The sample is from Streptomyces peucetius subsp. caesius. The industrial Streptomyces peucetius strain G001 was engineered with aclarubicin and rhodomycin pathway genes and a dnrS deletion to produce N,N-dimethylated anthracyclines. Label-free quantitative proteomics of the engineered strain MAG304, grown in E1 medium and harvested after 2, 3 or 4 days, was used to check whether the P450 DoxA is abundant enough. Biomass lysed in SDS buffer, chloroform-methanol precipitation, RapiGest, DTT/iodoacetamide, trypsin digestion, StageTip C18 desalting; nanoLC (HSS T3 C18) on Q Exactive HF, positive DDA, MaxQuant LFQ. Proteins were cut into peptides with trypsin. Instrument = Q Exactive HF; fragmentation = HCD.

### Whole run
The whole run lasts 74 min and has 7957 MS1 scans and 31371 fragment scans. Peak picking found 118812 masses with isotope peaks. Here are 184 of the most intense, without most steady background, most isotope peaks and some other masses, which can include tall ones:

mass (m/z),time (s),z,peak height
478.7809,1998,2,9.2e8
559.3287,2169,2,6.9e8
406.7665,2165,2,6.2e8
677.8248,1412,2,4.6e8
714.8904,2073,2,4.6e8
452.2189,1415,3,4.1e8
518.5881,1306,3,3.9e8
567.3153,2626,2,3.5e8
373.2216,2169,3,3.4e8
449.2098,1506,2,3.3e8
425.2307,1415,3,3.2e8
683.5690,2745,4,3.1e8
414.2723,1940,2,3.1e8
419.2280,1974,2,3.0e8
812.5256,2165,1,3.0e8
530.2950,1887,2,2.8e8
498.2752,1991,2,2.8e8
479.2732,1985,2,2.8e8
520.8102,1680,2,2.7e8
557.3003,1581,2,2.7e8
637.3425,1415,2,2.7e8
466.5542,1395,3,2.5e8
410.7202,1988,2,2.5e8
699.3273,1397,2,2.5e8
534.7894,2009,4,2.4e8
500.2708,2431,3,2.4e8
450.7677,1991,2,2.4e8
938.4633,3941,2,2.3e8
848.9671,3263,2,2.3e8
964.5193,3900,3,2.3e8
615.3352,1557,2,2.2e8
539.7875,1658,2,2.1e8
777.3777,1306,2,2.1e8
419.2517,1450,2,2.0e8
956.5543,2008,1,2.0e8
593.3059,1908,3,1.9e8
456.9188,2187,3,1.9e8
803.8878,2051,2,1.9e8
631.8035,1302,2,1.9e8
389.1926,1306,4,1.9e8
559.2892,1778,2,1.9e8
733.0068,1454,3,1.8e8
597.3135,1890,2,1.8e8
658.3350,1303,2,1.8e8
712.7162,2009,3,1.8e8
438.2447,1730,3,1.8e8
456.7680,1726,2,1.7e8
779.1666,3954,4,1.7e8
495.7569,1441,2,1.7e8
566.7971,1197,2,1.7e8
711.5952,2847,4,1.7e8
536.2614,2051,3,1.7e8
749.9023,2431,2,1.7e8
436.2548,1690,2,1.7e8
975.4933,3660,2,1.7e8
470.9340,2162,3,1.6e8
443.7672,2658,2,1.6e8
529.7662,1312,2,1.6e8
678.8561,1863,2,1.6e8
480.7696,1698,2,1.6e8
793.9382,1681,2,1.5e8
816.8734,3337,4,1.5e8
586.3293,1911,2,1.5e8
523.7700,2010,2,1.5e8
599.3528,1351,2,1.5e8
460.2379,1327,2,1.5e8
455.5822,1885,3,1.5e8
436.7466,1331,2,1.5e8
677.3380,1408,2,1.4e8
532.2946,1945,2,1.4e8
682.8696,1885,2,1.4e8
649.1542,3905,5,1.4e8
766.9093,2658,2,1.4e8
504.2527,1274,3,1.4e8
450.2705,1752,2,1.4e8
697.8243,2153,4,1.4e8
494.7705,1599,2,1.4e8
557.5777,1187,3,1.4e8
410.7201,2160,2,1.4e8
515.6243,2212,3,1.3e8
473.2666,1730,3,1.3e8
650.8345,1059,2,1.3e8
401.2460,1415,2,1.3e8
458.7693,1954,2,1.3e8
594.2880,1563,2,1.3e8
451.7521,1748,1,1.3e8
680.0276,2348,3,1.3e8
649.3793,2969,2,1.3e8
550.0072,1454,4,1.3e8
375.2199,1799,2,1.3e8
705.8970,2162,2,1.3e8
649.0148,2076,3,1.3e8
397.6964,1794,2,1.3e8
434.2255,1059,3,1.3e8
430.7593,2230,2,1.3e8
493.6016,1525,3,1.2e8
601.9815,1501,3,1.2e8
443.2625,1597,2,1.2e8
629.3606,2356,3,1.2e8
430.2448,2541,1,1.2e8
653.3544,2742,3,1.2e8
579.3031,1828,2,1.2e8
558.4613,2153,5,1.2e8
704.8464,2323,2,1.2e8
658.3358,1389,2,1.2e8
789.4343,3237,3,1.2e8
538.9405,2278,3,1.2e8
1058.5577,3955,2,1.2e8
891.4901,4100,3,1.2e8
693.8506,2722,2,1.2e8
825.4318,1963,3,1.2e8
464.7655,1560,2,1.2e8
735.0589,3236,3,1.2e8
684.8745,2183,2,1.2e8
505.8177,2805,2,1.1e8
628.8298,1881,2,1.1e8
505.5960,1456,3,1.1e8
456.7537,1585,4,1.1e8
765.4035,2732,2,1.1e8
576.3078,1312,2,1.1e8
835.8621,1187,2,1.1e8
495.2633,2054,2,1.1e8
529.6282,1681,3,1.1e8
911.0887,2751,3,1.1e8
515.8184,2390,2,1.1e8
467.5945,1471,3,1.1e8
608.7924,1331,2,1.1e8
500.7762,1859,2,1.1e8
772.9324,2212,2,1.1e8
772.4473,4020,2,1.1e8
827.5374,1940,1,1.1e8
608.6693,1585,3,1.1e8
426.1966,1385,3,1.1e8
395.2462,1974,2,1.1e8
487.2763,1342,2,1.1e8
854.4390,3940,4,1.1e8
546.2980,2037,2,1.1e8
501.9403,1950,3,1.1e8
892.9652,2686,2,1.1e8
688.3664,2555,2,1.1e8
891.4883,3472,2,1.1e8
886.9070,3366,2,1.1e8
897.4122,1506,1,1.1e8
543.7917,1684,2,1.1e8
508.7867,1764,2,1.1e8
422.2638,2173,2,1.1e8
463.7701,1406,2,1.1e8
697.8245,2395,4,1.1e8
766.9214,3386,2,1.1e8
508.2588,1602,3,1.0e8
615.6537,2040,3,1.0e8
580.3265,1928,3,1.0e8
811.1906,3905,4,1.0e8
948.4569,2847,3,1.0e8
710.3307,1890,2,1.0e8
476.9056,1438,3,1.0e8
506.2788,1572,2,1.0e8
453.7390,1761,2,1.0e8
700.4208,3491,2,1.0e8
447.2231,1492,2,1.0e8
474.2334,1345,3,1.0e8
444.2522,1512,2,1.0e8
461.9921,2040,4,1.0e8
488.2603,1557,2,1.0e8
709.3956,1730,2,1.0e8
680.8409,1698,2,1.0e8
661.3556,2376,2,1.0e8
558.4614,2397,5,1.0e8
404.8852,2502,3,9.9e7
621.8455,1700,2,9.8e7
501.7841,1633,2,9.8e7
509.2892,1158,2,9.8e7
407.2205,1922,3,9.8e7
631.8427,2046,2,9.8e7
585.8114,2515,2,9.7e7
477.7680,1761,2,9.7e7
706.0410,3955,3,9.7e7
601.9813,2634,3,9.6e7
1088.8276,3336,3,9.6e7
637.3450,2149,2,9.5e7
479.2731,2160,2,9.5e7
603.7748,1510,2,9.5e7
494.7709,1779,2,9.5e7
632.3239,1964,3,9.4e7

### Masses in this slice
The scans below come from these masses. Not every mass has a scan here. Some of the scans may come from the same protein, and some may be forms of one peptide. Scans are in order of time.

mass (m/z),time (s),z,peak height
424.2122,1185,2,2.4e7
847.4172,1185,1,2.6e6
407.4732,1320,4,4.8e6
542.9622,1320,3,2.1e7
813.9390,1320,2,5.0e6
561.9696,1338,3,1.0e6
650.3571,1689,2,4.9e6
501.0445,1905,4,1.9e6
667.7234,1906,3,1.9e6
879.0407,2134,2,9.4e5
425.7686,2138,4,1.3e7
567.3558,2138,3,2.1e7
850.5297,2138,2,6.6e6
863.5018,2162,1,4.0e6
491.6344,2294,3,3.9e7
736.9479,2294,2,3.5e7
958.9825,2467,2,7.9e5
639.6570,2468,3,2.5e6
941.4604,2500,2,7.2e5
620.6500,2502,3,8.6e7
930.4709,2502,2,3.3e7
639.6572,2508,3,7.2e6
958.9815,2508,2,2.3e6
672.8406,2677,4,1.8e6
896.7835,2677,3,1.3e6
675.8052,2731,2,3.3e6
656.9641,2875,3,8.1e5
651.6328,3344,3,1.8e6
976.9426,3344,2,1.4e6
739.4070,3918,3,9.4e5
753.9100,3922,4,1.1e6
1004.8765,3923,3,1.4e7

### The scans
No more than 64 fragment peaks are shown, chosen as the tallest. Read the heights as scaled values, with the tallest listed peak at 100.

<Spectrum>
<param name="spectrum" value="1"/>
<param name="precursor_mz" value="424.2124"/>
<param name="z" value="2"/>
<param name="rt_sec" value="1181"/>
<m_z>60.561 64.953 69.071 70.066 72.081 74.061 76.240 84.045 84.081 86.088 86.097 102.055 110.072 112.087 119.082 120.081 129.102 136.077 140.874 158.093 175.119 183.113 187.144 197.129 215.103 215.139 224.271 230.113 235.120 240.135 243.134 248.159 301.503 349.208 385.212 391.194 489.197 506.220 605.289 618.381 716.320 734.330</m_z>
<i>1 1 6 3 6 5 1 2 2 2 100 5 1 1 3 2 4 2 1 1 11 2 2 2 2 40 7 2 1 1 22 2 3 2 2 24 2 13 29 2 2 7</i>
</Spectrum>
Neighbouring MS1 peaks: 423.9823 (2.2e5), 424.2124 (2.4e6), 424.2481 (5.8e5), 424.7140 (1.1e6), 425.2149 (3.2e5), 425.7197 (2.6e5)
Top hit: IEVDSER - 99%
Source protein: Small ribosomal subunit protein bS16 (rpsP, A0ABY6ICD4)
Explained peaks: 175.12 is y1, 391.19 is y3, 506.22 is y4, 605.29 is y5, 734.33 is y6, 243.13 is b2, 158.09 is y1-NH3, 489.20 is y4-NH3, 716.32 is y6-H2O, 215.14 is a2, 215.10 is int. VD, 72.08 is Imm-V, 84.05 is Imm-E-H2O, 86.10 is Imm-L/I, 102.06 is Imm-E, 112.09 is Imm-R-NH3

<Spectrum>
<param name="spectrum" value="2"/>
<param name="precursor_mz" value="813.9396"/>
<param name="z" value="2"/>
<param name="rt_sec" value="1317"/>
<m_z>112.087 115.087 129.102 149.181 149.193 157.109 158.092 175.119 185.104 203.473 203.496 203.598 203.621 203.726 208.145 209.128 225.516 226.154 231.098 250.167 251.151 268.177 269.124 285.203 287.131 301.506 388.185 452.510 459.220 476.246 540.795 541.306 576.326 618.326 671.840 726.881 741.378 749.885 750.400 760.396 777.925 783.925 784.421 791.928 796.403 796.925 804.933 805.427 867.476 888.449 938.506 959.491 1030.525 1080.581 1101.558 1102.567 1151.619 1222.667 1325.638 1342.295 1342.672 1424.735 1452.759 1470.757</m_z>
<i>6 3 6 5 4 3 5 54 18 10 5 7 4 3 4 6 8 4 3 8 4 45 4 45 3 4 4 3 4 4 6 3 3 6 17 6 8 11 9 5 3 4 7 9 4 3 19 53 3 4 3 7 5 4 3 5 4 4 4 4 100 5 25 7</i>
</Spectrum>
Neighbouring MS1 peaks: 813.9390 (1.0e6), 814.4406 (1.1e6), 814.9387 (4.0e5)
Top hit: KRPGSAAAQAAAAATER - 99%
Explained peaks: 175.12 is y1, 476.25 is y4, 618.33 is y6, 760.40 is y8, 888.45 is y9, 959.49 is y10, 1030.53 is y11, 1101.56 is y12, 1342.67 is y15, 671.84 is y15 2+, 749.89 is y16 2+, 285.20 is b2, 867.48 is b9, 938.51 is b10, 1080.58 is b12, 540.80 is b12 2+, 1151.62 is b13, 576.33 is b13 2+, 1222.67 is b14, 1452.76 is b16, 726.88 is b16 2+, 157.11 is y1-H2O, 158.09 is y1-NH3, 287.13 is y2-NH3, 388.19 is y3-NH3, 459.22 is y4-NH3, 1325.64 is y15-NH3, 741.38 is y16-NH3 2+, 268.18 is b2-NH3, 804.93 is prec-H2O 2+, 805.43 is prec-NH3 2+, 231.10 is int. TE, 112.09 is Imm-R-NH3

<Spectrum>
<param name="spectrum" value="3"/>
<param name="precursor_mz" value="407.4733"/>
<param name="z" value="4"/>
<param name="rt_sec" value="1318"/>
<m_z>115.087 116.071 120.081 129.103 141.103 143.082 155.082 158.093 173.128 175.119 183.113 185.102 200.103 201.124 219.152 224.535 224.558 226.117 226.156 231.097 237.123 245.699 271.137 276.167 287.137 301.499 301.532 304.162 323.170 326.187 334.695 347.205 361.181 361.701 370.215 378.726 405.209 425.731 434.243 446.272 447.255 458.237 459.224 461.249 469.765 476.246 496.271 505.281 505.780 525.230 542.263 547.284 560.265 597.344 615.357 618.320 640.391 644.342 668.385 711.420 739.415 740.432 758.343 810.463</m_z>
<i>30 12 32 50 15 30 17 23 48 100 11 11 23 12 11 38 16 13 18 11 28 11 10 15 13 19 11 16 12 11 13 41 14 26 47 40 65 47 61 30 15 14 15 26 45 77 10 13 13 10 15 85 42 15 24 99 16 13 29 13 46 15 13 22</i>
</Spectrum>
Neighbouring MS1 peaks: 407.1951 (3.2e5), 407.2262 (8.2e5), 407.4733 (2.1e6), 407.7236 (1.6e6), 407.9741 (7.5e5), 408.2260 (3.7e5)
The same neutral mass as scan 2, at another charge and at about the same time. Recurring here: that scan's y1, y4 and y6.
Top hit: KRPGSAAAQAAAAATER - 99%
Explained peaks: 175.12 is y1, 304.16 is y2, 405.21 is y3, 476.25 is y4, 547.28 is y5, 618.32 is y6, 597.34 is b6, 668.39 is b7, 334.70 is b7 2+, 739.42 is b8, 370.22 is b8 2+, 434.24 is b9 2+, 469.77 is b10 2+, 505.28 is b11 2+, 158.09 is y1-NH3, 287.14 is y2-NH3, 458.24 is y4-H2O, 459.22 is y4-NH3, 326.19 is b7-NH3 2+, 361.70 is b8-NH3 2+, 425.73 is b9-NH3 2+, 461.25 is b10-NH3 2+, 496.27 is b11-H2O 2+, 640.39 is a7, 115.09 is int. AA-CO, 143.08 is int. AA, 155.08 is int. PG, 200.10 is int. AQ, 231.10 is int. TE, 505.78 is b11 2+ isotope

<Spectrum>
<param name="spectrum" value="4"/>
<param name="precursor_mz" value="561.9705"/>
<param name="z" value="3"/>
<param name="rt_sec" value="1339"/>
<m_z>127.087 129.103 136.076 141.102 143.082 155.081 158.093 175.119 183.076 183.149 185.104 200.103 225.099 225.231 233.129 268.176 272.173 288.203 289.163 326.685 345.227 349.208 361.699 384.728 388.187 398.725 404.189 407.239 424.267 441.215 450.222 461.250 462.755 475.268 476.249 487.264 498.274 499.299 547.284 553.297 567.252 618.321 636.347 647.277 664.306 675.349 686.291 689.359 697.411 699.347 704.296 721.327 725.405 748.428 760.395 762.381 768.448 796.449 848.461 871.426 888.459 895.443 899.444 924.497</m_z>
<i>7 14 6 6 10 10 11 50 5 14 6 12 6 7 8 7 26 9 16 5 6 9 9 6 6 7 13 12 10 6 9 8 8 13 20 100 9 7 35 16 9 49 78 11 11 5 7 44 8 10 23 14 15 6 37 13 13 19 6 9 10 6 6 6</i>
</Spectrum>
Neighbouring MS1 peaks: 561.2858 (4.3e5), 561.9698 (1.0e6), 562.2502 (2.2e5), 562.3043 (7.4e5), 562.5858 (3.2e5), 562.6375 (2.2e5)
Top hit: none found

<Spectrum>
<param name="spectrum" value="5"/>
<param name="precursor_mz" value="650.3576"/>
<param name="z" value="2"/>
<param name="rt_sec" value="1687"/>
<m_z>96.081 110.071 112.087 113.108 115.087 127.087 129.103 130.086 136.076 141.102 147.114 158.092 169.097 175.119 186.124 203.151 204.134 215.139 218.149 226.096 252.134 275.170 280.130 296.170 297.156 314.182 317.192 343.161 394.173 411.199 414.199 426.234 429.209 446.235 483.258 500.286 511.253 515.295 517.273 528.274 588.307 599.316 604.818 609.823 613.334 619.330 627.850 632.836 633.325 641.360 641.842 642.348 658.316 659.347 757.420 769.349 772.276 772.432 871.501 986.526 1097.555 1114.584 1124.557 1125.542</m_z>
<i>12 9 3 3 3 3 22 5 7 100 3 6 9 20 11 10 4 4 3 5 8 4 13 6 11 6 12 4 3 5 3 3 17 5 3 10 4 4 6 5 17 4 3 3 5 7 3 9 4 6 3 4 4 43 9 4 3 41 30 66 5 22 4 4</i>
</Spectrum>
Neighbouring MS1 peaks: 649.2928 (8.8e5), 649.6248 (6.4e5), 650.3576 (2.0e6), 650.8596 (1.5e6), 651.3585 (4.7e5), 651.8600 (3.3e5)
Top hit: unidentified

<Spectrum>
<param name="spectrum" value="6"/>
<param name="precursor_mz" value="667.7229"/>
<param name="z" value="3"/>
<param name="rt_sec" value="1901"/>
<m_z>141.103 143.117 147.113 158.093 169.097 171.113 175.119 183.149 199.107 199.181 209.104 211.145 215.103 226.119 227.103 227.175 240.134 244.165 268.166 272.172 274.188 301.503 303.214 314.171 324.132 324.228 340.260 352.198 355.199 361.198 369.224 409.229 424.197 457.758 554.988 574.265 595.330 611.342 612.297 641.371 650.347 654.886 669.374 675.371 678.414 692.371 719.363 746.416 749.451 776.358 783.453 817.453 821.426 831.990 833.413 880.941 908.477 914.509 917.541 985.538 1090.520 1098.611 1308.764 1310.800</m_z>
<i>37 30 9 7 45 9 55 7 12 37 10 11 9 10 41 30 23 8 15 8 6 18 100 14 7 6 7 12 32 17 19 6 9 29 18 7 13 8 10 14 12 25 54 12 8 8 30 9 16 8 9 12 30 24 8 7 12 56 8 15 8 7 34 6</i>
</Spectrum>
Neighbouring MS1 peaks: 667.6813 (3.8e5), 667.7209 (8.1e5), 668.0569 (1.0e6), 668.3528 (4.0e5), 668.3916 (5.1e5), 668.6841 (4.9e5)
Top hit: GLPAPEKPLLAPAAKEDKR - 99%
Source protein: Small ribosomal subunit protein bS16 (rpsP, A0ABY6ICD4)
Explained peaks: 175.12 is y1, 303.21 is y2, 746.42 is y6, 817.45 is y7, 409.23 is y7 2+, 914.51 is y8, 457.76 is y8 2+, 985.54 is y9, 1308.76 is y12, 654.89 is y12 2+, 783.45 is y14 2+, 171.11 is b2, 268.17 is b3, 158.09 is y1-NH3, 143.12 is a2, 240.13 is int. APA, 324.23 is int. PLL, 355.20 is int. PEK, 612.30 is int. PAAKED, 678.41 is int. PEKPLL

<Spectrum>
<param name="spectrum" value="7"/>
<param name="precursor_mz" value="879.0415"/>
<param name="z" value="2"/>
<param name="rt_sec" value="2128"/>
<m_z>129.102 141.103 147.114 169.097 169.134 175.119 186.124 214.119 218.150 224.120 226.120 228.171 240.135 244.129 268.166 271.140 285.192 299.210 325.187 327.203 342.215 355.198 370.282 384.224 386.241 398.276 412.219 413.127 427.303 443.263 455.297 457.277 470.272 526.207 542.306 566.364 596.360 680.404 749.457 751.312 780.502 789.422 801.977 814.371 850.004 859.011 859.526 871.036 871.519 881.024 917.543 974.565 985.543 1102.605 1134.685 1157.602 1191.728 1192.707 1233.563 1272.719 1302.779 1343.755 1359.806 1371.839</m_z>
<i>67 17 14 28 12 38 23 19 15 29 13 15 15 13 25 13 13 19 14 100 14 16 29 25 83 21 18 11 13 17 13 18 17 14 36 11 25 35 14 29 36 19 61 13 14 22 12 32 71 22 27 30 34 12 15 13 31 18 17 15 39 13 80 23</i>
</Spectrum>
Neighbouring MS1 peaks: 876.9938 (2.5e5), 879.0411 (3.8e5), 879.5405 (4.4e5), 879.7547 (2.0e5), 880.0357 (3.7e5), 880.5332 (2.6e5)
Top hit: VKGLPAPEK[Carbamidomethyl]PLLAPAAK - 60% or VKGLPAPE[Carbamidomethyl]KPLLAPAAK - 15% or other - 25%
Source protein: Small ribosomal subunit protein bS16 (rpsP, A0ABY6ICD4), if the peptide is right
Explained peaks for the leading candidate: 147.11 is y1, 218.15 is y2, 386.24 is y4, 457.28 is y5, 780.50 is y8, 1191.73 is y11, 596.36 is y11 2+, 1359.81 is y13, 680.40 is y13 2+, 228.17 is b2, 285.19 is b3, 398.28 is b4, 566.36 is b6, 1371.84 is b13, 129.10 is y1-H2O, 268.17 is b3-NH3, 370.28 is a4, 240.14 is int. APA, 299.21 is int. KGL, 412.22 is int. PEK[Carbamidomethyl]

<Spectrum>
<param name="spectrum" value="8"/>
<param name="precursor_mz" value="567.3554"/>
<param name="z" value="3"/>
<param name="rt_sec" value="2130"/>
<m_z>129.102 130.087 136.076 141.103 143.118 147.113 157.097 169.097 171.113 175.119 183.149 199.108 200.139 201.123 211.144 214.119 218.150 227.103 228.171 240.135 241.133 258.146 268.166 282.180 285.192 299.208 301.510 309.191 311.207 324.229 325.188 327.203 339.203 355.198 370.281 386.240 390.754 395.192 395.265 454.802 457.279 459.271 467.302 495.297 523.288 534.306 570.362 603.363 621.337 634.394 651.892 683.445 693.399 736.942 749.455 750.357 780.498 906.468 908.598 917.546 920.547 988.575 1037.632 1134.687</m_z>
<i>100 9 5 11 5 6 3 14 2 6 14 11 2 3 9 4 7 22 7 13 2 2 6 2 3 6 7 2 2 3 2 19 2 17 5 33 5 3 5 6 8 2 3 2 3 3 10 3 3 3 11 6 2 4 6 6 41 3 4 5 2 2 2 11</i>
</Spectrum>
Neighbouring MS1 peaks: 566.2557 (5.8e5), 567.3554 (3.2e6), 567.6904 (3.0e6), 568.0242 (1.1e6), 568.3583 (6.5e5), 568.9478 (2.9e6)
Top hit: VKGLPAPEKPLLAPAAK - 99%
Source protein: Small ribosomal subunit protein bS16 (rpsP, A0ABY6ICD4)
Explained peaks: 147.11 is y1, 218.15 is y2, 386.24 is y4, 457.28 is y5, 570.36 is y6, 683.45 is y7, 780.50 is y8, 390.75 is y8 2+, 908.60 is y9, 454.80 is y9 2+, 1037.63 is y10, 1134.69 is y11, 603.36 is y12 2+, 651.89 is y13 2+, 736.94 is y15 2+, 228.17 is b2, 285.19 is b3, 920.55 is b9, 129.10 is y1-H2O, 130.09 is y1-NH3, 200.14 is y2-H2O, 201.12 is y2-NH3, 211.14 is b2-NH3, 268.17 is b3-NH3, 240.14 is int. APA, 282.18 is int. LPA, 299.21 is int. KGL, 324.23 is int. PLL, 339.20 is int. GLPA, 355.20 is int. PEK, 395.19 is int. PAPE, 395.27 is int. PLLA, 523.29 is int. PAPEK

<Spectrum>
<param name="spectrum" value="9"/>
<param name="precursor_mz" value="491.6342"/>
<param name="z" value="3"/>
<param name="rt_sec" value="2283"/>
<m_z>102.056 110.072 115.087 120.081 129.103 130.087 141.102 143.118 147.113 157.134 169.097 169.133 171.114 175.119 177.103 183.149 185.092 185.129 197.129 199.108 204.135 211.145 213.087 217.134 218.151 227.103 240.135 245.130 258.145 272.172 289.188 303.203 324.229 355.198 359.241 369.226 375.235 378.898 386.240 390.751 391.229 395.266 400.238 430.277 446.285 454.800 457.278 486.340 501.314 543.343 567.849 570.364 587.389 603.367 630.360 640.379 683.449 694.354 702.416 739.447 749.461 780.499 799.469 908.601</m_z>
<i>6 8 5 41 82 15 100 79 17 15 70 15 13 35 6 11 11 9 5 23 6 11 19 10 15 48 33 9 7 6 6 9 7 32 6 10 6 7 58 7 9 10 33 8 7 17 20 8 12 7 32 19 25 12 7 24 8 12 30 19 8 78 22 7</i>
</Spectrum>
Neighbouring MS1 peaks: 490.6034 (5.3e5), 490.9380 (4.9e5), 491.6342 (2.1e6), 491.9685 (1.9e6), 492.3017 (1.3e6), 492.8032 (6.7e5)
Compared with scan 8, the neutral mass is about 227.16 Da lighter. The peaks in common include that scan's y5, y6, y7, y8, y8 2+, y9, y9 2+ and y12 2+.
Top hit: GLPAPEKPLLAPAAK - 99%
Source protein: Small ribosomal subunit protein bS16 (rpsP, A0ABY6ICD4)
Explained peaks: 147.11 is y1, 218.15 is y2, 289.19 is y3, 386.24 is y4, 457.28 is y5, 570.36 is y6, 683.45 is y7, 780.50 is y8, 390.75 is y8 2+, 908.60 is y9, 454.80 is y9 2+, 567.85 is y11 2+, 603.37 is y12 2+, 171.11 is b2, 129.10 is y1-H2O, 130.09 is y1-NH3, 446.29 is y9-NH3 2+, 143.12 is a2, 240.14 is int. APA, 324.23 is int. PLL, 355.20 is int. PEK, 395.27 is int. PLLA, 102.06 is Imm-E

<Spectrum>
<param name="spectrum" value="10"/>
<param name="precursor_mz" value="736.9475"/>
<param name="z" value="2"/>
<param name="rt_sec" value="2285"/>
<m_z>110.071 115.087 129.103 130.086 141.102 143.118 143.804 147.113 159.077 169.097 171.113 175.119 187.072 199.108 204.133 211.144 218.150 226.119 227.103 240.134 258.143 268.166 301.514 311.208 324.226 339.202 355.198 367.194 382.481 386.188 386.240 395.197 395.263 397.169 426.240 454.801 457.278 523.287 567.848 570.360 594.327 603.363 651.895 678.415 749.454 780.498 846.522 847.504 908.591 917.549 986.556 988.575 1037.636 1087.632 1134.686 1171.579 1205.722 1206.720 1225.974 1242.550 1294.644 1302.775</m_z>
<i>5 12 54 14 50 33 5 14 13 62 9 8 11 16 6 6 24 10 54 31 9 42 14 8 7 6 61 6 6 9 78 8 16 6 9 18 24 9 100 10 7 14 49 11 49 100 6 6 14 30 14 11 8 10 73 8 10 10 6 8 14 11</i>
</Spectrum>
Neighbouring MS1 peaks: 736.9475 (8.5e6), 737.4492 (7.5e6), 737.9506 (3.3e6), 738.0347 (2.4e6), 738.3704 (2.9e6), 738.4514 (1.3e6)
The same neutral mass as scan 9, in a different charge state and at about the same time. Shared peaks include scan 9's y4, y5, y6, y8, y9, y9 2+, y11 2+ and y12 2+.
Top hit: GLPAPEKPLLAPAAK - 99%
Source protein: Small ribosomal subunit protein bS16 (rpsP, A0ABY6ICD4)
Explained peaks: 147.11 is y1, 218.15 is y2, 386.24 is y4, 457.28 is y5, 570.36 is y6, 780.50 is y8, 908.59 is y9, 454.80 is y9 2+, 1037.64 is y10, 1134.69 is y11, 567.85 is y11 2+, 1205.72 is y12, 603.36 is y12 2+, 1302.78 is y13, 651.90 is y13 2+, 171.11 is b2, 268.17 is b3, 339.20 is b4, 129.10 is y1-H2O, 130.09 is y1-NH3, 143.12 is a2, 311.21 is a4, 141.10 is int. PA-CO, 169.10 is int. PA, 199.11 is int. PE-CO, 211.14 is int. LP, 227.10 is int. PE, 240.13 is int. APA, 258.14 is int. EK, 324.23 is int. PLL, 355.20 is int. PEK, 395.26 is int. PLLA, 523.29 is int. PAPEK, 678.42 is int. PEKPLL, 1206.72 is y12 isotope

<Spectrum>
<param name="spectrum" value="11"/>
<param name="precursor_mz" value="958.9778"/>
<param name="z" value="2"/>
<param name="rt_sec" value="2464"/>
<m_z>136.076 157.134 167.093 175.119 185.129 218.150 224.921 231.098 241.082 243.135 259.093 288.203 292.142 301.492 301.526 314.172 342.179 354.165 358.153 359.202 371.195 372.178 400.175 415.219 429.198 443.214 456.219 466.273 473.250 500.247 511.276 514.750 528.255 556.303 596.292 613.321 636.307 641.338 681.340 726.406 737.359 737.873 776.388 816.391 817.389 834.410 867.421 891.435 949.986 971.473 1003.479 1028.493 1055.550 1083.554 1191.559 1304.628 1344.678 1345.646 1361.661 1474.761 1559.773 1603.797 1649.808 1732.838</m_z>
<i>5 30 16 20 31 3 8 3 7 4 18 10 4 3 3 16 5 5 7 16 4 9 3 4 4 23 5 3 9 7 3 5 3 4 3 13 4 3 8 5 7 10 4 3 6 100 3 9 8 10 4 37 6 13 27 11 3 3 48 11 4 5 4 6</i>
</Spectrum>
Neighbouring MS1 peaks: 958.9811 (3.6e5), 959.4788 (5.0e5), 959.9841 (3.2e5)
Top hit: AIEEIGLYH[Carbamidomethyl]PTYNPSR - 90%
Source protein: Small ribosomal subunit protein bS16 (rpsP, A0ABY6ICD4)
Explained peaks: 175.12 is y1, 359.20 is y3, 473.25 is y4, 636.31 is y5, 737.36 is y6, 834.41 is y7, 1028.49 is y8, 514.75 is y8 2+, 1191.56 is y9, 596.29 is y9 2+, 1304.63 is y10, 1361.66 is y11, 681.34 is y11 2+, 1474.76 is y12, 737.87 is y12 2+, 1603.80 is y13, 1732.84 is y14, 185.13 is b2, 314.17 is b3, 443.21 is b4, 556.30 is b5, 613.32 is b6, 726.41 is b7, 1083.55 is b9, 641.34 is b11 2+, 342.18 is y3-NH3, 456.22 is y4-NH3, 816.39 is y7-H2O, 817.39 is y7-NH3, 157.13 is a2, 415.22 is a4, 1055.55 is a9, 949.99 is prec-H2O 2+, 231.10 is int. EE-CO, 241.08 is int. EE-H2O, 243.14 is int. IE, 259.09 is int. EE, 292.14 is int. H[Carbamidomethyl]P, 354.17 is int. IEE-H2O, 358.15 is int. YH[Carbamidomethyl], 372.18 is int. IEE, 429.20 is int. EEIG, 528.26 is int. GLYH[Carbamidomethyl], 136.08 is Imm-Y

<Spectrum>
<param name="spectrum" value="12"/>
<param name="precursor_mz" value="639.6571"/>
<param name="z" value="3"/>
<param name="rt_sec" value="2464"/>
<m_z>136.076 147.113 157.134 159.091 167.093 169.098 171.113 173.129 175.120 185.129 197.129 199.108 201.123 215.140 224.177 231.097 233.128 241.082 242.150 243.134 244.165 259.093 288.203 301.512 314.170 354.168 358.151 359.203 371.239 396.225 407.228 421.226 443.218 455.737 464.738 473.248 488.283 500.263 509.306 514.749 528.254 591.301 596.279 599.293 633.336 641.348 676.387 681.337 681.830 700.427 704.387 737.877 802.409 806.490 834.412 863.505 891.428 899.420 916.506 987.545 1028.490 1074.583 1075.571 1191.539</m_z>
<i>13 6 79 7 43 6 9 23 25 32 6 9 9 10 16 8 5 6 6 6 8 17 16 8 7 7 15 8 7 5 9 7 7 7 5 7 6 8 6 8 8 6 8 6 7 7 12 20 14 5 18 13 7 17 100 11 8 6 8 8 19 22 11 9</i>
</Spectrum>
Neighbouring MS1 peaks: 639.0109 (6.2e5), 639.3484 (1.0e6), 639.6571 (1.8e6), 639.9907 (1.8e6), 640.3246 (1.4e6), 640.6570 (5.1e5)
The same neutral mass as scan 11, at another charge and at about the same time. The peaks in common include scan 11's y4, y7, y8, y8 2+, y9, y9 2+, y11 2+ and y12 2+.
Top hit: AIEEIGLYH[Carbamidomethyl]PTYNPSR - 75% or other - 25%
Source protein: Small ribosomal subunit protein bS16 (rpsP, A0ABY6ICD4), if the peptide is right
Explained peaks: 175.12 is y1, 359.20 is y3, 473.25 is y4, 834.41 is y7, 1028.49 is y8, 514.75 is y8 2+, 1191.54 is y9, 596.28 is y9 2+, 681.34 is y11 2+, 737.88 is y12 2+, 802.41 is y13 2+, 185.13 is b2, 314.17 is b3, 443.22 is b4, 157.13 is a2, 171.11 is int. IG, 199.11 is int. PT, 215.14 is int. IE-CO, 231.10 is int. EE-CO, 241.08 is int. EE-H2O, 243.13 is int. IE, 259.09 is int. EE, 358.15 is int. YH[Carbamidomethyl], 528.25 is int. GLYH[Carbamidomethyl], 136.08 is Imm-Y

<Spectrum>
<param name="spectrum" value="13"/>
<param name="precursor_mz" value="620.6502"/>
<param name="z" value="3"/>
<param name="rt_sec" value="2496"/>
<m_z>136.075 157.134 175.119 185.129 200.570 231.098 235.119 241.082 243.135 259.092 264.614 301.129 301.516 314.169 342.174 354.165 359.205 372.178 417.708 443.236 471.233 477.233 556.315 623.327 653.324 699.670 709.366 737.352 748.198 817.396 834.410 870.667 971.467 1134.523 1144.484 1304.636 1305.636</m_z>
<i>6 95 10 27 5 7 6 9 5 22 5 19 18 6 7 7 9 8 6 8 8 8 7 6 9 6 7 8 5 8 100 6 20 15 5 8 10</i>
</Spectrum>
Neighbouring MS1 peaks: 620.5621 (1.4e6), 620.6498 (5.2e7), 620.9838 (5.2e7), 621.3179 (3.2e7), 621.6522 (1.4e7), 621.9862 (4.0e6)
Compared with scan 11, the neutral mass is about 57.01 Da lighter. Shared peaks include that scan's b2, b3, y1, y3, y6 and y7. Moved by the same mass, divided by the ion's charge: that scan's y8 to 971.47, y9 to 1134.52, y11 to 1304.64, y12 2+ to 709.37.
Top hit: AIEEIGLYHPTYNPSR - 99%
Source protein: Small ribosomal subunit protein bS16 (rpsP, A0ABY6ICD4)
Explained peaks: 175.12 is y1, 359.21 is y3, 737.35 is y6, 834.41 is y7, 417.71 is y7 2+, 971.47 is y8, 1134.52 is y9, 1304.64 is y11, 709.37 is y12 2+, 185.13 is b2, 314.17 is b3, 342.17 is y3-NH3, 817.40 is y7-NH3, 477.23 is y8-H2O 2+, 157.13 is a2, 231.10 is int. EE-CO, 235.12 is int. HP, 241.08 is int. EE-H2O, 243.14 is int. IE, 259.09 is int. EE, 301.13 is int. YH, 354.17 is int. IEE-H2O, 372.18 is int. IEE, 471.23 is int. GLYH, 136.08 is Imm-Y, 1305.64 is y11 isotope

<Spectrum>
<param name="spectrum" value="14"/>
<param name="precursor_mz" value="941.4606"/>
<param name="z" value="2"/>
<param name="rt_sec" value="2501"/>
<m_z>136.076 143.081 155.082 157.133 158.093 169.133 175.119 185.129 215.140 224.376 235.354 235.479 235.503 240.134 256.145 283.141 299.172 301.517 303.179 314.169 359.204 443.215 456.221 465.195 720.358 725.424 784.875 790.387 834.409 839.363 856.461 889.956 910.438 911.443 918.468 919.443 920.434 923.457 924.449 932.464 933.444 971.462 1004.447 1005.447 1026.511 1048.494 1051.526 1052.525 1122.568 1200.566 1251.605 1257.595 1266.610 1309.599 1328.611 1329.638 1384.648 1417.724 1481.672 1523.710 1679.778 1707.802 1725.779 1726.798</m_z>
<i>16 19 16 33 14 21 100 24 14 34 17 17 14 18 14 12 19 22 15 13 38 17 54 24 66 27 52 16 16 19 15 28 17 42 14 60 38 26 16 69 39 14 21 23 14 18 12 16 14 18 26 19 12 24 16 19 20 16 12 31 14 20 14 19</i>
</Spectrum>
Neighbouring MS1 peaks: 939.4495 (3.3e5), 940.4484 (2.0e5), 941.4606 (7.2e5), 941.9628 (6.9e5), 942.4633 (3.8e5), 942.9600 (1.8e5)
Top hit: AIEEIGLYHPTYNPSR with a sodium ion in place of a proton (+21.982 Da); the site is not settled - 40% or other - 60%
Source protein: Small ribosomal subunit protein bS16 (rpsP, A0ABY6ICD4), if the peptide is right
Explained peaks: 175.12 is y1, 359.20 is y3, 834.41 is y7, 971.46 is y8, 1417.72 is y12, 784.88 is y13 2+, 185.13 is b2, 314.17 is b3, 465.20 is b4, 911.44 is b8, 1048.49 is b9, 1523.71 is b13, 1707.80 is b15, 158.09 is y1-NH3, 456.22 is y4-NH3, 1679.78 is y14-H2O, 157.13 is a2, 932.46 is prec-H2O 2+, 136.08 is Imm-Y

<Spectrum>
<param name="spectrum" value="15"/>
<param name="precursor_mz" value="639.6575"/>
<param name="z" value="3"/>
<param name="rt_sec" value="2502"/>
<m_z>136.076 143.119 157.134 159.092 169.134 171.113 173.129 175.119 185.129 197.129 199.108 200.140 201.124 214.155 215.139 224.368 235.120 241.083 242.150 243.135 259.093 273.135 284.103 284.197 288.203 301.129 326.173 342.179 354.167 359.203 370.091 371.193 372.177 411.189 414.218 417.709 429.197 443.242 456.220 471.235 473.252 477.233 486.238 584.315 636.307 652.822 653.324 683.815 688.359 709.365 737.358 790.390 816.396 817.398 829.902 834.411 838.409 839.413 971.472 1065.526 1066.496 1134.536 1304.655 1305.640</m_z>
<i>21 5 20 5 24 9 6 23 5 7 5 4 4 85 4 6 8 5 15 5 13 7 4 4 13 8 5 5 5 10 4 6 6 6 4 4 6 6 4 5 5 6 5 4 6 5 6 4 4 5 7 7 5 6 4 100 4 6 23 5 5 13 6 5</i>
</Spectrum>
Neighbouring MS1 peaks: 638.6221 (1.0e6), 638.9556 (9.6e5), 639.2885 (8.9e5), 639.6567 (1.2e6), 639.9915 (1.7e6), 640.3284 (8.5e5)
The same neutral mass as scan 11, in a different charge state. A modification may sit on another residue here, which would move the fragments between the two sites. Recurring here: scan 11's y1, y3, y4, y5, y6 and y7.
Top hit: [Carbamidomethyl]-AIEEIGLYHPTYNPSR - 65% or other - 35%
Source protein: Small ribosomal subunit protein bS16 (rpsP, A0ABY6ICD4), if the peptide is right
Explained peaks: 175.12 is y1, 359.20 is y3, 473.25 is y4, 636.31 is y5, 737.36 is y6, 834.41 is y7, 417.71 is y7 2+, 971.47 is y8, 486.24 is y8 2+, 1134.54 is y9, 652.82 is y11 2+, 709.37 is y12 2+, 838.41 is y14 2+, 242.15 is b2, 371.19 is b3, 342.18 is y3-NH3, 456.22 is y4-NH3, 816.40 is y7-H2O, 477.23 is y8-H2O 2+, 829.90 is y14-NH3 2+, 1065.53 is b9-H2O, 214.16 is a2, 143.12 is int. IG-CO, 171.11 is int. IG, 199.11 is int. PT, 215.14 is int. IE-CO, 235.12 is int. HP, 241.08 is int. EE-H2O, 243.14 is int. IE, 259.09 is int. EE, 273.14 is int. YH-CO, 284.20 is int. IGL, 301.13 is int. YH, 354.17 is int. IEE-H2O, 372.18 is int. IEE, 429.20 is int. EEIG, 471.24 is int. GLYH, 136.08 is Imm-Y, 653.32 is y11 2+ isotope

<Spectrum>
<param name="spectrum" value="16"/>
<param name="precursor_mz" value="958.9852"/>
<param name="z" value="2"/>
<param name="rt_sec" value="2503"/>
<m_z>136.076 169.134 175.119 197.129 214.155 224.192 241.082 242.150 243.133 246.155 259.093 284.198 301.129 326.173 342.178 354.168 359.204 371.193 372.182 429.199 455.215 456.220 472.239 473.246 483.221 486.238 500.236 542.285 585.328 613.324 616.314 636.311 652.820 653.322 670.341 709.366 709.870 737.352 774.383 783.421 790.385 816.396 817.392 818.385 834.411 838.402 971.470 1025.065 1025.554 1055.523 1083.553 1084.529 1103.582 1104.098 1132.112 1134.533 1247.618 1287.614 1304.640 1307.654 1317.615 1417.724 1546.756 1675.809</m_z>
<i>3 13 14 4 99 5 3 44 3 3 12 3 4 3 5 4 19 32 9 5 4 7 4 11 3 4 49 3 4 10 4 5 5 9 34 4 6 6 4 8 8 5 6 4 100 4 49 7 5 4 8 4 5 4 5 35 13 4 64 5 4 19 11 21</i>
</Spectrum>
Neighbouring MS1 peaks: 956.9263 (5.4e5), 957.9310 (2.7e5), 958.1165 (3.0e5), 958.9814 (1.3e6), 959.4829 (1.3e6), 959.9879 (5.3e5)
The same precursor as scan 11. A modification may sit on another residue here, which would move the fragments between the two sites. The peaks in common include scan 11's b9, y1, y3, y4, y5, y6 and y7.
Top hit: [Carbamidomethyl]-AIEEIGLYHPTYNPSR - 70% or other - 30%
Source protein: Small ribosomal subunit protein bS16 (rpsP, A0ABY6ICD4), if the peptide is right
Explained peaks: 175.12 is y1, 359.20 is y3, 473.25 is y4, 636.31 is y5, 737.35 is y6, 834.41 is y7, 971.47 is y8, 486.24 is y8 2+, 1134.53 is y9, 1247.62 is y10, 1304.64 is y11, 652.82 is y11 2+, 1417.72 is y12, 709.37 is y12 2+, 1546.76 is y13, 1675.81 is y14, 838.40 is y14 2+, 242.15 is b2, 371.19 is b3, 500.24 is b4, 613.32 is b5, 670.34 is b6, 783.42 is b7, 1083.55 is b9, 342.18 is y3-NH3, 456.22 is y4-NH3, 816.40 is y7-H2O, 817.39 is y7-NH3, 1287.61 is y11-NH3, 214.16 is a2, 472.24 is a4, 585.33 is a5, 241.08 is int. EE-H2O, 243.13 is int. IE, 259.09 is int. EE, 284.20 is int. IGL, 301.13 is int. YH, 429.20 is int. EEIG, 136.08 is Imm-Y, 709.87 is y12 2+ isotope

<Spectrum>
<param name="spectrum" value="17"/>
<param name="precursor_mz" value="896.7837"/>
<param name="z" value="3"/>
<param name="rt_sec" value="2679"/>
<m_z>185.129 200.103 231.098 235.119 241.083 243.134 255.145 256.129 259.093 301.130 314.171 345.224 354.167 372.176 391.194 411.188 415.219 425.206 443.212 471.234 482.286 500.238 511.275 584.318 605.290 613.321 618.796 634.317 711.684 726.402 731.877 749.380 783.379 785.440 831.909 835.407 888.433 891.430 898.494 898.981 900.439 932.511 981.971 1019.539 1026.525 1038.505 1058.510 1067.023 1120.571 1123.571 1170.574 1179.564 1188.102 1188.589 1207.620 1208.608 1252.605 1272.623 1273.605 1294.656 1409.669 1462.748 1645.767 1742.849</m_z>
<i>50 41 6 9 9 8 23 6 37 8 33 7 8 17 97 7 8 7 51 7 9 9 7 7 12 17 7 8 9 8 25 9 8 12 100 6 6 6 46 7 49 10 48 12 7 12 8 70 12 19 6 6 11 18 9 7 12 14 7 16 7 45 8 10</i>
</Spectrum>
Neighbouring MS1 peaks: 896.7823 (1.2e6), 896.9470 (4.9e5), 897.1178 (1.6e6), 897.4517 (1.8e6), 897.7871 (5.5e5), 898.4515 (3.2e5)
Relative to scan 11, this peptide measures about 771.39 Da heavier. Shared peaks include scan 11's b2, b3, b4, b6 and b7. Shifted by that mass, divided by the ion's charge: scan 11's y8 2+ to 900.44 (y15 2+ here), y9 2+ to 981.97 (y16 2+ here), y11 2+ to 1067.02 (y18 2+ here).
Top hit: AIEEIGLYHPTYNPSRIEVDSER - 99%
Source protein: Small ribosomal subunit protein bS16 (rpsP, A0ABY6ICD4)
Explained peaks: 391.19 is y3, 605.29 is y5, 783.38 is y13 2+, 831.91 is y14 2+, 900.44 is y15 2+, 981.97 is y16 2+, 1038.51 is y17 2+, 1067.02 is y18 2+, 1188.10 is y20 2+, 1252.61 is y21 2+, 835.41 is y21 3+, 185.13 is b2, 314.17 is b3, 443.21 is b4, 613.32 is b6, 726.40 is b7, 1026.53 is b9, 1123.57 is b10, 1170.57 is y10-NH3, 1645.77 is y14-NH3, 891.43 is y15-H2O 2+, 1058.51 is y18-NH3 2+, 1179.56 is y20-NH3 2+, 425.21 is b4-H2O, 415.22 is a4, 231.10 is int. EE-CO, 235.12 is int. HP, 241.08 is int. EE-H2O, 243.13 is int. IE, 259.09 is int. EE, 301.13 is int. YH, 354.17 is int. IEE-H2O, 372.18 is int. IEE, 471.23 is int. GLYH

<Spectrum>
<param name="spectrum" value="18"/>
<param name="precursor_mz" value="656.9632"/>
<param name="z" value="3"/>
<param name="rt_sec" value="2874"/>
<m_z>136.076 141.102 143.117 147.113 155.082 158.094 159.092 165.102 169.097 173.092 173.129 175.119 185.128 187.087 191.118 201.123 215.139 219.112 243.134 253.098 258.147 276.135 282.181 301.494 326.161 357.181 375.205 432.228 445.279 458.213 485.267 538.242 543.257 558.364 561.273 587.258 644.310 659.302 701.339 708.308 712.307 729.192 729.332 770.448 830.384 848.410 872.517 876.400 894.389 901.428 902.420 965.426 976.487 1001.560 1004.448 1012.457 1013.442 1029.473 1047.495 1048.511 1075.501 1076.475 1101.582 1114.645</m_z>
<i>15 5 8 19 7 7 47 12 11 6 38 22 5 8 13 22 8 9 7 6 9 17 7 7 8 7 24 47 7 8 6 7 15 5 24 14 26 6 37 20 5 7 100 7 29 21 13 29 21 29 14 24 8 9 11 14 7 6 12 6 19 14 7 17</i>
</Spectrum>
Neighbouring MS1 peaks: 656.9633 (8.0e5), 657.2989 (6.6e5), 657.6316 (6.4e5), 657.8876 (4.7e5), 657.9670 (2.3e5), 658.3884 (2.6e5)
Top hit: WRDEAAFQAWM[Oxidation]EGPMK - 99%
Explained peaks: 147.11 is y1, 375.21 is y3, 432.23 is y4, 561.27 is y5, 708.31 is y6, 894.39 is y7, 965.43 is y8, 458.21 is b3, 587.26 is b4, 729.33 is b6, 876.40 is b7, 1004.45 is b8, 1075.50 is b9, 538.24 is b9 2+, 543.26 is y5-H2O, 644.31 is y6-CH4SO, 830.38 is y7-CH4SO, 901.43 is y8-CH4SO, 1076.48 is y9-NH3, 326.16 is b2-NH3, 712.31 is b6-NH3, 701.34 is a6, 848.41 is a7, 1047.50 is a9, 155.08 is int. GP, 191.12 is int. AF-CO, 219.11 is int. AF, 276.14 is int. FQ, 159.09 is Imm-W
Looks chimeric with: TVLENVTLGQIK/2 at m/z 657.89, with 201.12 is b2, 445.28 is y4, 558.36 is y5, 872.52 is y8, 1001.56 is y9, 1114.65 is y10

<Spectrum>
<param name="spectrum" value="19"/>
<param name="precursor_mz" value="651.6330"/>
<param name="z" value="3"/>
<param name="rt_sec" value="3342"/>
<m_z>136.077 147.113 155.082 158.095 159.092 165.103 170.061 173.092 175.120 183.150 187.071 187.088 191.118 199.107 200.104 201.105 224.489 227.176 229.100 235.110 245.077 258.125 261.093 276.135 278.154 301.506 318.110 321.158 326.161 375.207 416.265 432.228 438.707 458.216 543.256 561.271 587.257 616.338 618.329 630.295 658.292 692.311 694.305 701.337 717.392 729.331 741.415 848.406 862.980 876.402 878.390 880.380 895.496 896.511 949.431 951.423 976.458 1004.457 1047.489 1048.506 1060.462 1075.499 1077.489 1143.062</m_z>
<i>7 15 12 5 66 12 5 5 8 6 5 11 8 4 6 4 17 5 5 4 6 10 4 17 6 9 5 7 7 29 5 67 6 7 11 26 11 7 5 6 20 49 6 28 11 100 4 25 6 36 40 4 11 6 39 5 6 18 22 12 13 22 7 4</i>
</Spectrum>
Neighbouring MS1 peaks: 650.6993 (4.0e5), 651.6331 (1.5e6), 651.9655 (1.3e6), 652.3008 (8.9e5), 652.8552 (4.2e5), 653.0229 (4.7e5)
Relative to scan 18, this peptide measures about 15.99 Da lighter. Recurring here: scan 18's b6, b7, b8, b9, y1, y3, y4 and y5. Moved by the same mass: scan 18's y6 to 692.31, y7 to 878.39, y8 to 949.43.
Top hit: WRDEAAFQAWMEGPMK - 99%
Explained peaks: 147.11 is y1, 278.15 is y2, 375.21 is y3, 432.23 is y4, 561.27 is y5, 692.31 is y6, 878.39 is y7, 949.43 is y8, 1077.49 is y9, 458.22 is b3, 587.26 is b4, 658.29 is b5, 729.33 is b6, 876.40 is b7, 438.71 is b7 2+, 1004.46 is b8, 1075.50 is b9, 543.26 is y5-H2O, 1060.46 is y9-NH3, 326.16 is b2-NH3, 701.34 is a6, 848.41 is a7, 155.08 is int. GP, 187.07 is int. EG, 200.10 is int. QA, 201.11 is int. PM-CO, 229.10 is int. PM, 245.08 is int. DE, 258.13 is int. AW, 261.09 is int. ME, 276.14 is int. FQ, 318.11 is int. MEG, 159.09 is Imm-W

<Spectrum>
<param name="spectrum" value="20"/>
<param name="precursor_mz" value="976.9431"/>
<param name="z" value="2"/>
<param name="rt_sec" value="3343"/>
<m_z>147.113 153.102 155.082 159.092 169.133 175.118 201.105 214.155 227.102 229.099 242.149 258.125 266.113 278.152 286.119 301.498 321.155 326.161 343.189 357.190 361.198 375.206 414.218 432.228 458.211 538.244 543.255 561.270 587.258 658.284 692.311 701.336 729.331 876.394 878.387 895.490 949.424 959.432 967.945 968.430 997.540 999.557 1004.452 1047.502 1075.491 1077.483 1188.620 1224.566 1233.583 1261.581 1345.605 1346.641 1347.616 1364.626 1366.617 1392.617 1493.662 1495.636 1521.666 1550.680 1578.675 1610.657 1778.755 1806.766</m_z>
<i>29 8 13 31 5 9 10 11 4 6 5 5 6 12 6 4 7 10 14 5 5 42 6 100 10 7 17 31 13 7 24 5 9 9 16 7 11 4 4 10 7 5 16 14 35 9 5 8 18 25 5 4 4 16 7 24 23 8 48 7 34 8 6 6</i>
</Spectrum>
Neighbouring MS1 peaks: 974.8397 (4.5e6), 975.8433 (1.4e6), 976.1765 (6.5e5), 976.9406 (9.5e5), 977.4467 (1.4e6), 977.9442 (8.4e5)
The same neutral mass as scan 19, in a different charge state and at about the same time. Shared peaks include scan 19's y2, y3, y4, y5, y6, y7, y8 and y9.
Top hit: WRDEAAFQAWMEGPMK - 99%
Explained peaks: 147.11 is y1, 278.15 is y2, 375.21 is y3, 432.23 is y4, 561.27 is y5, 692.31 is y6, 878.39 is y7, 949.42 is y8, 1077.48 is y9, 1224.57 is y10, 1366.62 is y12, 343.19 is b2, 458.21 is b3, 587.26 is b4, 658.28 is b5, 729.33 is b6, 876.39 is b7, 1004.45 is b8, 1075.49 is b9, 538.24 is b9 2+, 1261.58 is b10, 1392.62 is b11, 1521.67 is b12, 1578.68 is b13, 1806.77 is b15, 414.22 is y4-H2O, 543.26 is y5-H2O, 326.16 is b2-NH3, 701.34 is a6, 1047.50 is a9, 1233.58 is a10, 1364.63 is a11, 1493.66 is a12, 1550.68 is a13, 967.95 is prec-H2O 2+, 968.43 is prec-NH3 2+, 155.08 is int. GP, 201.11 is int. PM-CO, 229.10 is int. PM, 258.13 is int. AW, 286.12 is int. GPM, 159.09 is Imm-W

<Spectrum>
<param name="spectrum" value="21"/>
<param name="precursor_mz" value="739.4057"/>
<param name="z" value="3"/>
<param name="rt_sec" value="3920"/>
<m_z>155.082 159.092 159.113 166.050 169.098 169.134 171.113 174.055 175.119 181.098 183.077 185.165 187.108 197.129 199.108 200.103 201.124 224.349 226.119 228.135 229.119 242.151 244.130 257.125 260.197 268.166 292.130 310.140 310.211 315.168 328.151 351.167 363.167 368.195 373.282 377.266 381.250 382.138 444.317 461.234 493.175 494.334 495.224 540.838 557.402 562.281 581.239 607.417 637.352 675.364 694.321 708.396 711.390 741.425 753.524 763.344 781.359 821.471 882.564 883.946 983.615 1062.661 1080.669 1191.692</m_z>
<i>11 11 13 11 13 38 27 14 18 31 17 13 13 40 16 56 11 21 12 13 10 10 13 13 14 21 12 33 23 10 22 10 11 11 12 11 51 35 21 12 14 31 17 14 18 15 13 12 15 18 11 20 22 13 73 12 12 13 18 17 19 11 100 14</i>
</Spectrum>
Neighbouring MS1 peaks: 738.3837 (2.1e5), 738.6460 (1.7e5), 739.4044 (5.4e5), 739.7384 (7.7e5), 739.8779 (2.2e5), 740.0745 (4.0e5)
Top hit: AQYW[Dioxidation]LSVGAQPTEPVLAILK - 90%
Source protein: Small ribosomal subunit protein bS16 (rpsP, A0ABY6ICD4)
Explained peaks: 260.20 is y2, 373.28 is y3, 444.32 is y4, 557.40 is y5, 753.52 is y7, 377.27 is y7 2+, 882.56 is y8, 983.62 is y9, 1080.67 is y10, 540.84 is y10 2+, 200.10 is b2, 363.17 is b3, 581.24 is b4, 694.32 is b5, 781.36 is b6, 1062.66 is y10-H2O, 1191.69 is y11-NH3, 183.08 is b2-NH3, 763.34 is b6-H2O, 226.12 is int. SVG-H2O, 228.14 is int. VGA, 244.13 is int. SVG, 257.13 is int. GAQ, 310.14 is int. PTE-H2O, 310.21 is int. PVL, 315.17 is int. SVGA, 328.15 is int. PTE, 381.25 is int. PVLA, 494.33 is int. PVLAI, 495.22 is int. YW[Dioxidation]L, 607.42 is int. PVLAIL, 637.35 is int. PTEPVL, 159.09 is Imm-W

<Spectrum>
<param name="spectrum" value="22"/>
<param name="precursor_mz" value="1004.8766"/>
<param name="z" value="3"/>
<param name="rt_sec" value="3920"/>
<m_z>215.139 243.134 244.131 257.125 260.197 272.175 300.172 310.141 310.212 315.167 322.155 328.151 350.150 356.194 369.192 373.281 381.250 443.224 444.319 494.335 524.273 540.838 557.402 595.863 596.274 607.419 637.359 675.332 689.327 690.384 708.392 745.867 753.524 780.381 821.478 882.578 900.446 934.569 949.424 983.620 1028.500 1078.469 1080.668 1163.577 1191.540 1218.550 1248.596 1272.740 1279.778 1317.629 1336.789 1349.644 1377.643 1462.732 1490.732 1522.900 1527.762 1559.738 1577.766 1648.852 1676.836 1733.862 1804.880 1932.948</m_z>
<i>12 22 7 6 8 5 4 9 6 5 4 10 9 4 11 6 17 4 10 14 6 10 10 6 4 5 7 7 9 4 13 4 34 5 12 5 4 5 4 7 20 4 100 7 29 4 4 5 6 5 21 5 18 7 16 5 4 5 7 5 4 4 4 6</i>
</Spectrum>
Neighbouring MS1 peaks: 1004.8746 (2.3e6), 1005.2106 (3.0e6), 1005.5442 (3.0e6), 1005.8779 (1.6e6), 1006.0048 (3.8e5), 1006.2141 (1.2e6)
Against scan 21, this peptide measures about 796.41 Da heavier. Shared peaks include that scan's y3, y4, y5, y7, y8, y9, y10 and y10 2+. Moved by the same mass: scan 21's b4 to 1377.64 (b11 here), b5 to 1490.73 (b12 here), b6 to 1577.77 (b13 here).
Top hit: IEVDSERAQYWLSVGAQPTEPVLAILK - 99%
Source protein: Small ribosomal subunit protein bS16 (rpsP, A0ABY6ICD4)
Explained peaks: 260.20 is y2, 373.28 is y3, 444.32 is y4, 557.40 is y5, 753.52 is y7, 882.58 is y8, 983.62 is y9, 1080.67 is y10, 540.84 is y10 2+, 1279.78 is y12, 1336.79 is y13, 1522.90 is y15, 243.13 is b2, 900.45 is b8, 1028.50 is b9, 1377.64 is b11, 689.33 is b11 2+, 1490.73 is b12, 745.87 is b12 2+, 1577.77 is b13, 1676.84 is b14, 1733.86 is b15, 1804.88 is b16, 1932.95 is b17, 595.86 is y11-H2O 2+, 1559.74 is b13-H2O, 780.38 is b13-H2O 2+, 215.14 is a2, 1349.64 is a11, 1462.73 is a12, 244.13 is int. SVG, 257.13 is int. GAQ, 272.18 is int. WL-CO, 300.17 is int. WL, 310.14 is int. PTE-H2O, 310.21 is int. PVL, 315.17 is int. SVGA, 322.16 is int. YW-CO, 328.15 is int. PTE, 350.15 is int. YW, 356.19 is int. VGAQ, 381.25 is int. PVLA, 494.34 is int. PVLAI, 524.27 is int. PTEPV, 607.42 is int. PVLAIL, 637.36 is int. PTEPVL

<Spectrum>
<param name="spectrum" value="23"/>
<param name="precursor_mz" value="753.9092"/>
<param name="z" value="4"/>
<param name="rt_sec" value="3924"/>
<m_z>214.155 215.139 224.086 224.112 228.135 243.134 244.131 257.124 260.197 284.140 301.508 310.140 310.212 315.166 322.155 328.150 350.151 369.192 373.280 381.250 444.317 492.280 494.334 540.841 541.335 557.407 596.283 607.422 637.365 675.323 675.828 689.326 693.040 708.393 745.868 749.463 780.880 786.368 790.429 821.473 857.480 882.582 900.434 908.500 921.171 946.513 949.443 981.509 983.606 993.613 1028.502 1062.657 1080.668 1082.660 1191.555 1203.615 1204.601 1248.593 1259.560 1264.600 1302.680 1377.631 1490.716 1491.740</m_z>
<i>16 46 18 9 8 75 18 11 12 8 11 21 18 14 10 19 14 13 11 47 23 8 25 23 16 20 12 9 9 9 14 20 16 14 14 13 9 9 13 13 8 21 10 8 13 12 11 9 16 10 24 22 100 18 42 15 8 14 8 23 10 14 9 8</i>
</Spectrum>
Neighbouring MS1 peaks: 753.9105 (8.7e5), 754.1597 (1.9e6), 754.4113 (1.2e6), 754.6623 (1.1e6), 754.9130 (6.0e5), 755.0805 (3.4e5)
The same neutral mass as scan 22, at another charge and at about the same time. Shared peaks include scan 22's y2, y3, y4, y5, y8, y9, y10 and y10 2+.
Top hit: IEVDSERAQYWLSVGAQPTEPVLAILK - 99%
Source protein: Small ribosomal subunit protein bS16 (rpsP, A0ABY6ICD4)
Explained peaks: 260.20 is y2, 373.28 is y3, 444.32 is y4, 557.41 is y5, 882.58 is y8, 983.61 is y9, 1080.67 is y10, 540.84 is y10 2+, 243.13 is b2, 900.43 is b8, 1028.50 is b9, 1191.56 is b10, 596.28 is b10 2+, 1377.63 is b11, 689.33 is b11 2+, 1490.72 is b12, 745.87 is b12 2+, 1062.66 is y10-H2O, 780.88 is b13-NH3 2+, 215.14 is a2, 228.14 is int. VGA, 244.13 is int. SVG, 257.12 is int. GAQ, 310.14 is int. PTE-H2O, 310.21 is int. PVL, 315.17 is int. SVGA, 322.16 is int. YW-CO, 328.15 is int. PTE, 350.15 is int. YW, 381.25 is int. PVLA, 494.33 is int. PVLAI, 607.42 is int. PVLAIL

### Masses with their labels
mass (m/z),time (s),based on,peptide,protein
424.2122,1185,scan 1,IEVDSER,rpsP
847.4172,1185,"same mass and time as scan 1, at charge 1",IEVDSER,rpsP
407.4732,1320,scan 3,KRPGSAAAQAAAAATER,-
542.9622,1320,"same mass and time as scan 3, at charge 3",KRPGSAAAQAAAAATER,-
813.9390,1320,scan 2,KRPGSAAAQAAAAATER,-
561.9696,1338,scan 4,unknown,-
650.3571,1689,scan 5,unknown,-
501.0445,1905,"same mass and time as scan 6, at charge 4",GLPAPEKPLLAPAAKEDKR,rpsP
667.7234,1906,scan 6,GLPAPEKPLLAPAAKEDKR,rpsP
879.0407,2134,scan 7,VKGLPAPEK[Carbamidomethyl]PLLAPAAK (uncertain),"rpsP, if the peptide is right"
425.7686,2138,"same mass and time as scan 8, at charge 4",VKGLPAPEKPLLAPAAK,rpsP
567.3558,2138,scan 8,VKGLPAPEKPLLAPAAK,rpsP
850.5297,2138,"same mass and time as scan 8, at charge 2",VKGLPAPEKPLLAPAAK,rpsP
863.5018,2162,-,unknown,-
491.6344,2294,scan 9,GLPAPEKPLLAPAAK,rpsP
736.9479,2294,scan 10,GLPAPEKPLLAPAAK,rpsP
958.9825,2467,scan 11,AIEEIGLYH[Carbamidomethyl]PTYNPSR,rpsP
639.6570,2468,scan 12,AIEEIGLYH[Carbamidomethyl]PTYNPSR (uncertain),"rpsP, if the peptide is right"
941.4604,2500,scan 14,"AIEEIGLYHPTYNPSR plus a sodium ion in place of a proton (+21.982 Da), site not determined (only a guess)","rpsP, if the peptide is right"
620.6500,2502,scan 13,AIEEIGLYHPTYNPSR,rpsP
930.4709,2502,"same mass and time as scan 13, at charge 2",AIEEIGLYHPTYNPSR,rpsP
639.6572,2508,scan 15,[Carbamidomethyl]-AIEEIGLYHPTYNPSR (uncertain),"rpsP, if the peptide is right"
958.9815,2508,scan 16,[Carbamidomethyl]-AIEEIGLYHPTYNPSR (uncertain),"rpsP, if the peptide is right"
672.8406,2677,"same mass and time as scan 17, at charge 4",AIEEIGLYHPTYNPSRIEVDSER,rpsP
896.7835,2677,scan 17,AIEEIGLYHPTYNPSRIEVDSER,rpsP
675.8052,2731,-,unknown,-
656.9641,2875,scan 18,WRDEAAFQAWM[Oxidation]EGPMK,-
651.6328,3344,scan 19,WRDEAAFQAWMEGPMK,-
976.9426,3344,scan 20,WRDEAAFQAWMEGPMK,-
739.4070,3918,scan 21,AQYW[Dioxidation]LSVGAQPTEPVLAILK,rpsP
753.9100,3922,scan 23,IEVDSERAQYWLSVGAQPTEPVLAILK,rpsP
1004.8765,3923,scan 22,IEVDSERAQYWLSVGAQPTEPVLAILK,rpsP

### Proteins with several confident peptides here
- Scans 1, 6, 8, 9, 10, 11, 13, 17, 21, 22 and 23: 8 peptides of Small ribosomal subunit protein bS16 (rpsP, A0ABY6ICD4). These scans cover residues 33-75 and 83-103 of its 149 residues. Scans 7, 12, 14, 15 and 16 may belong here too.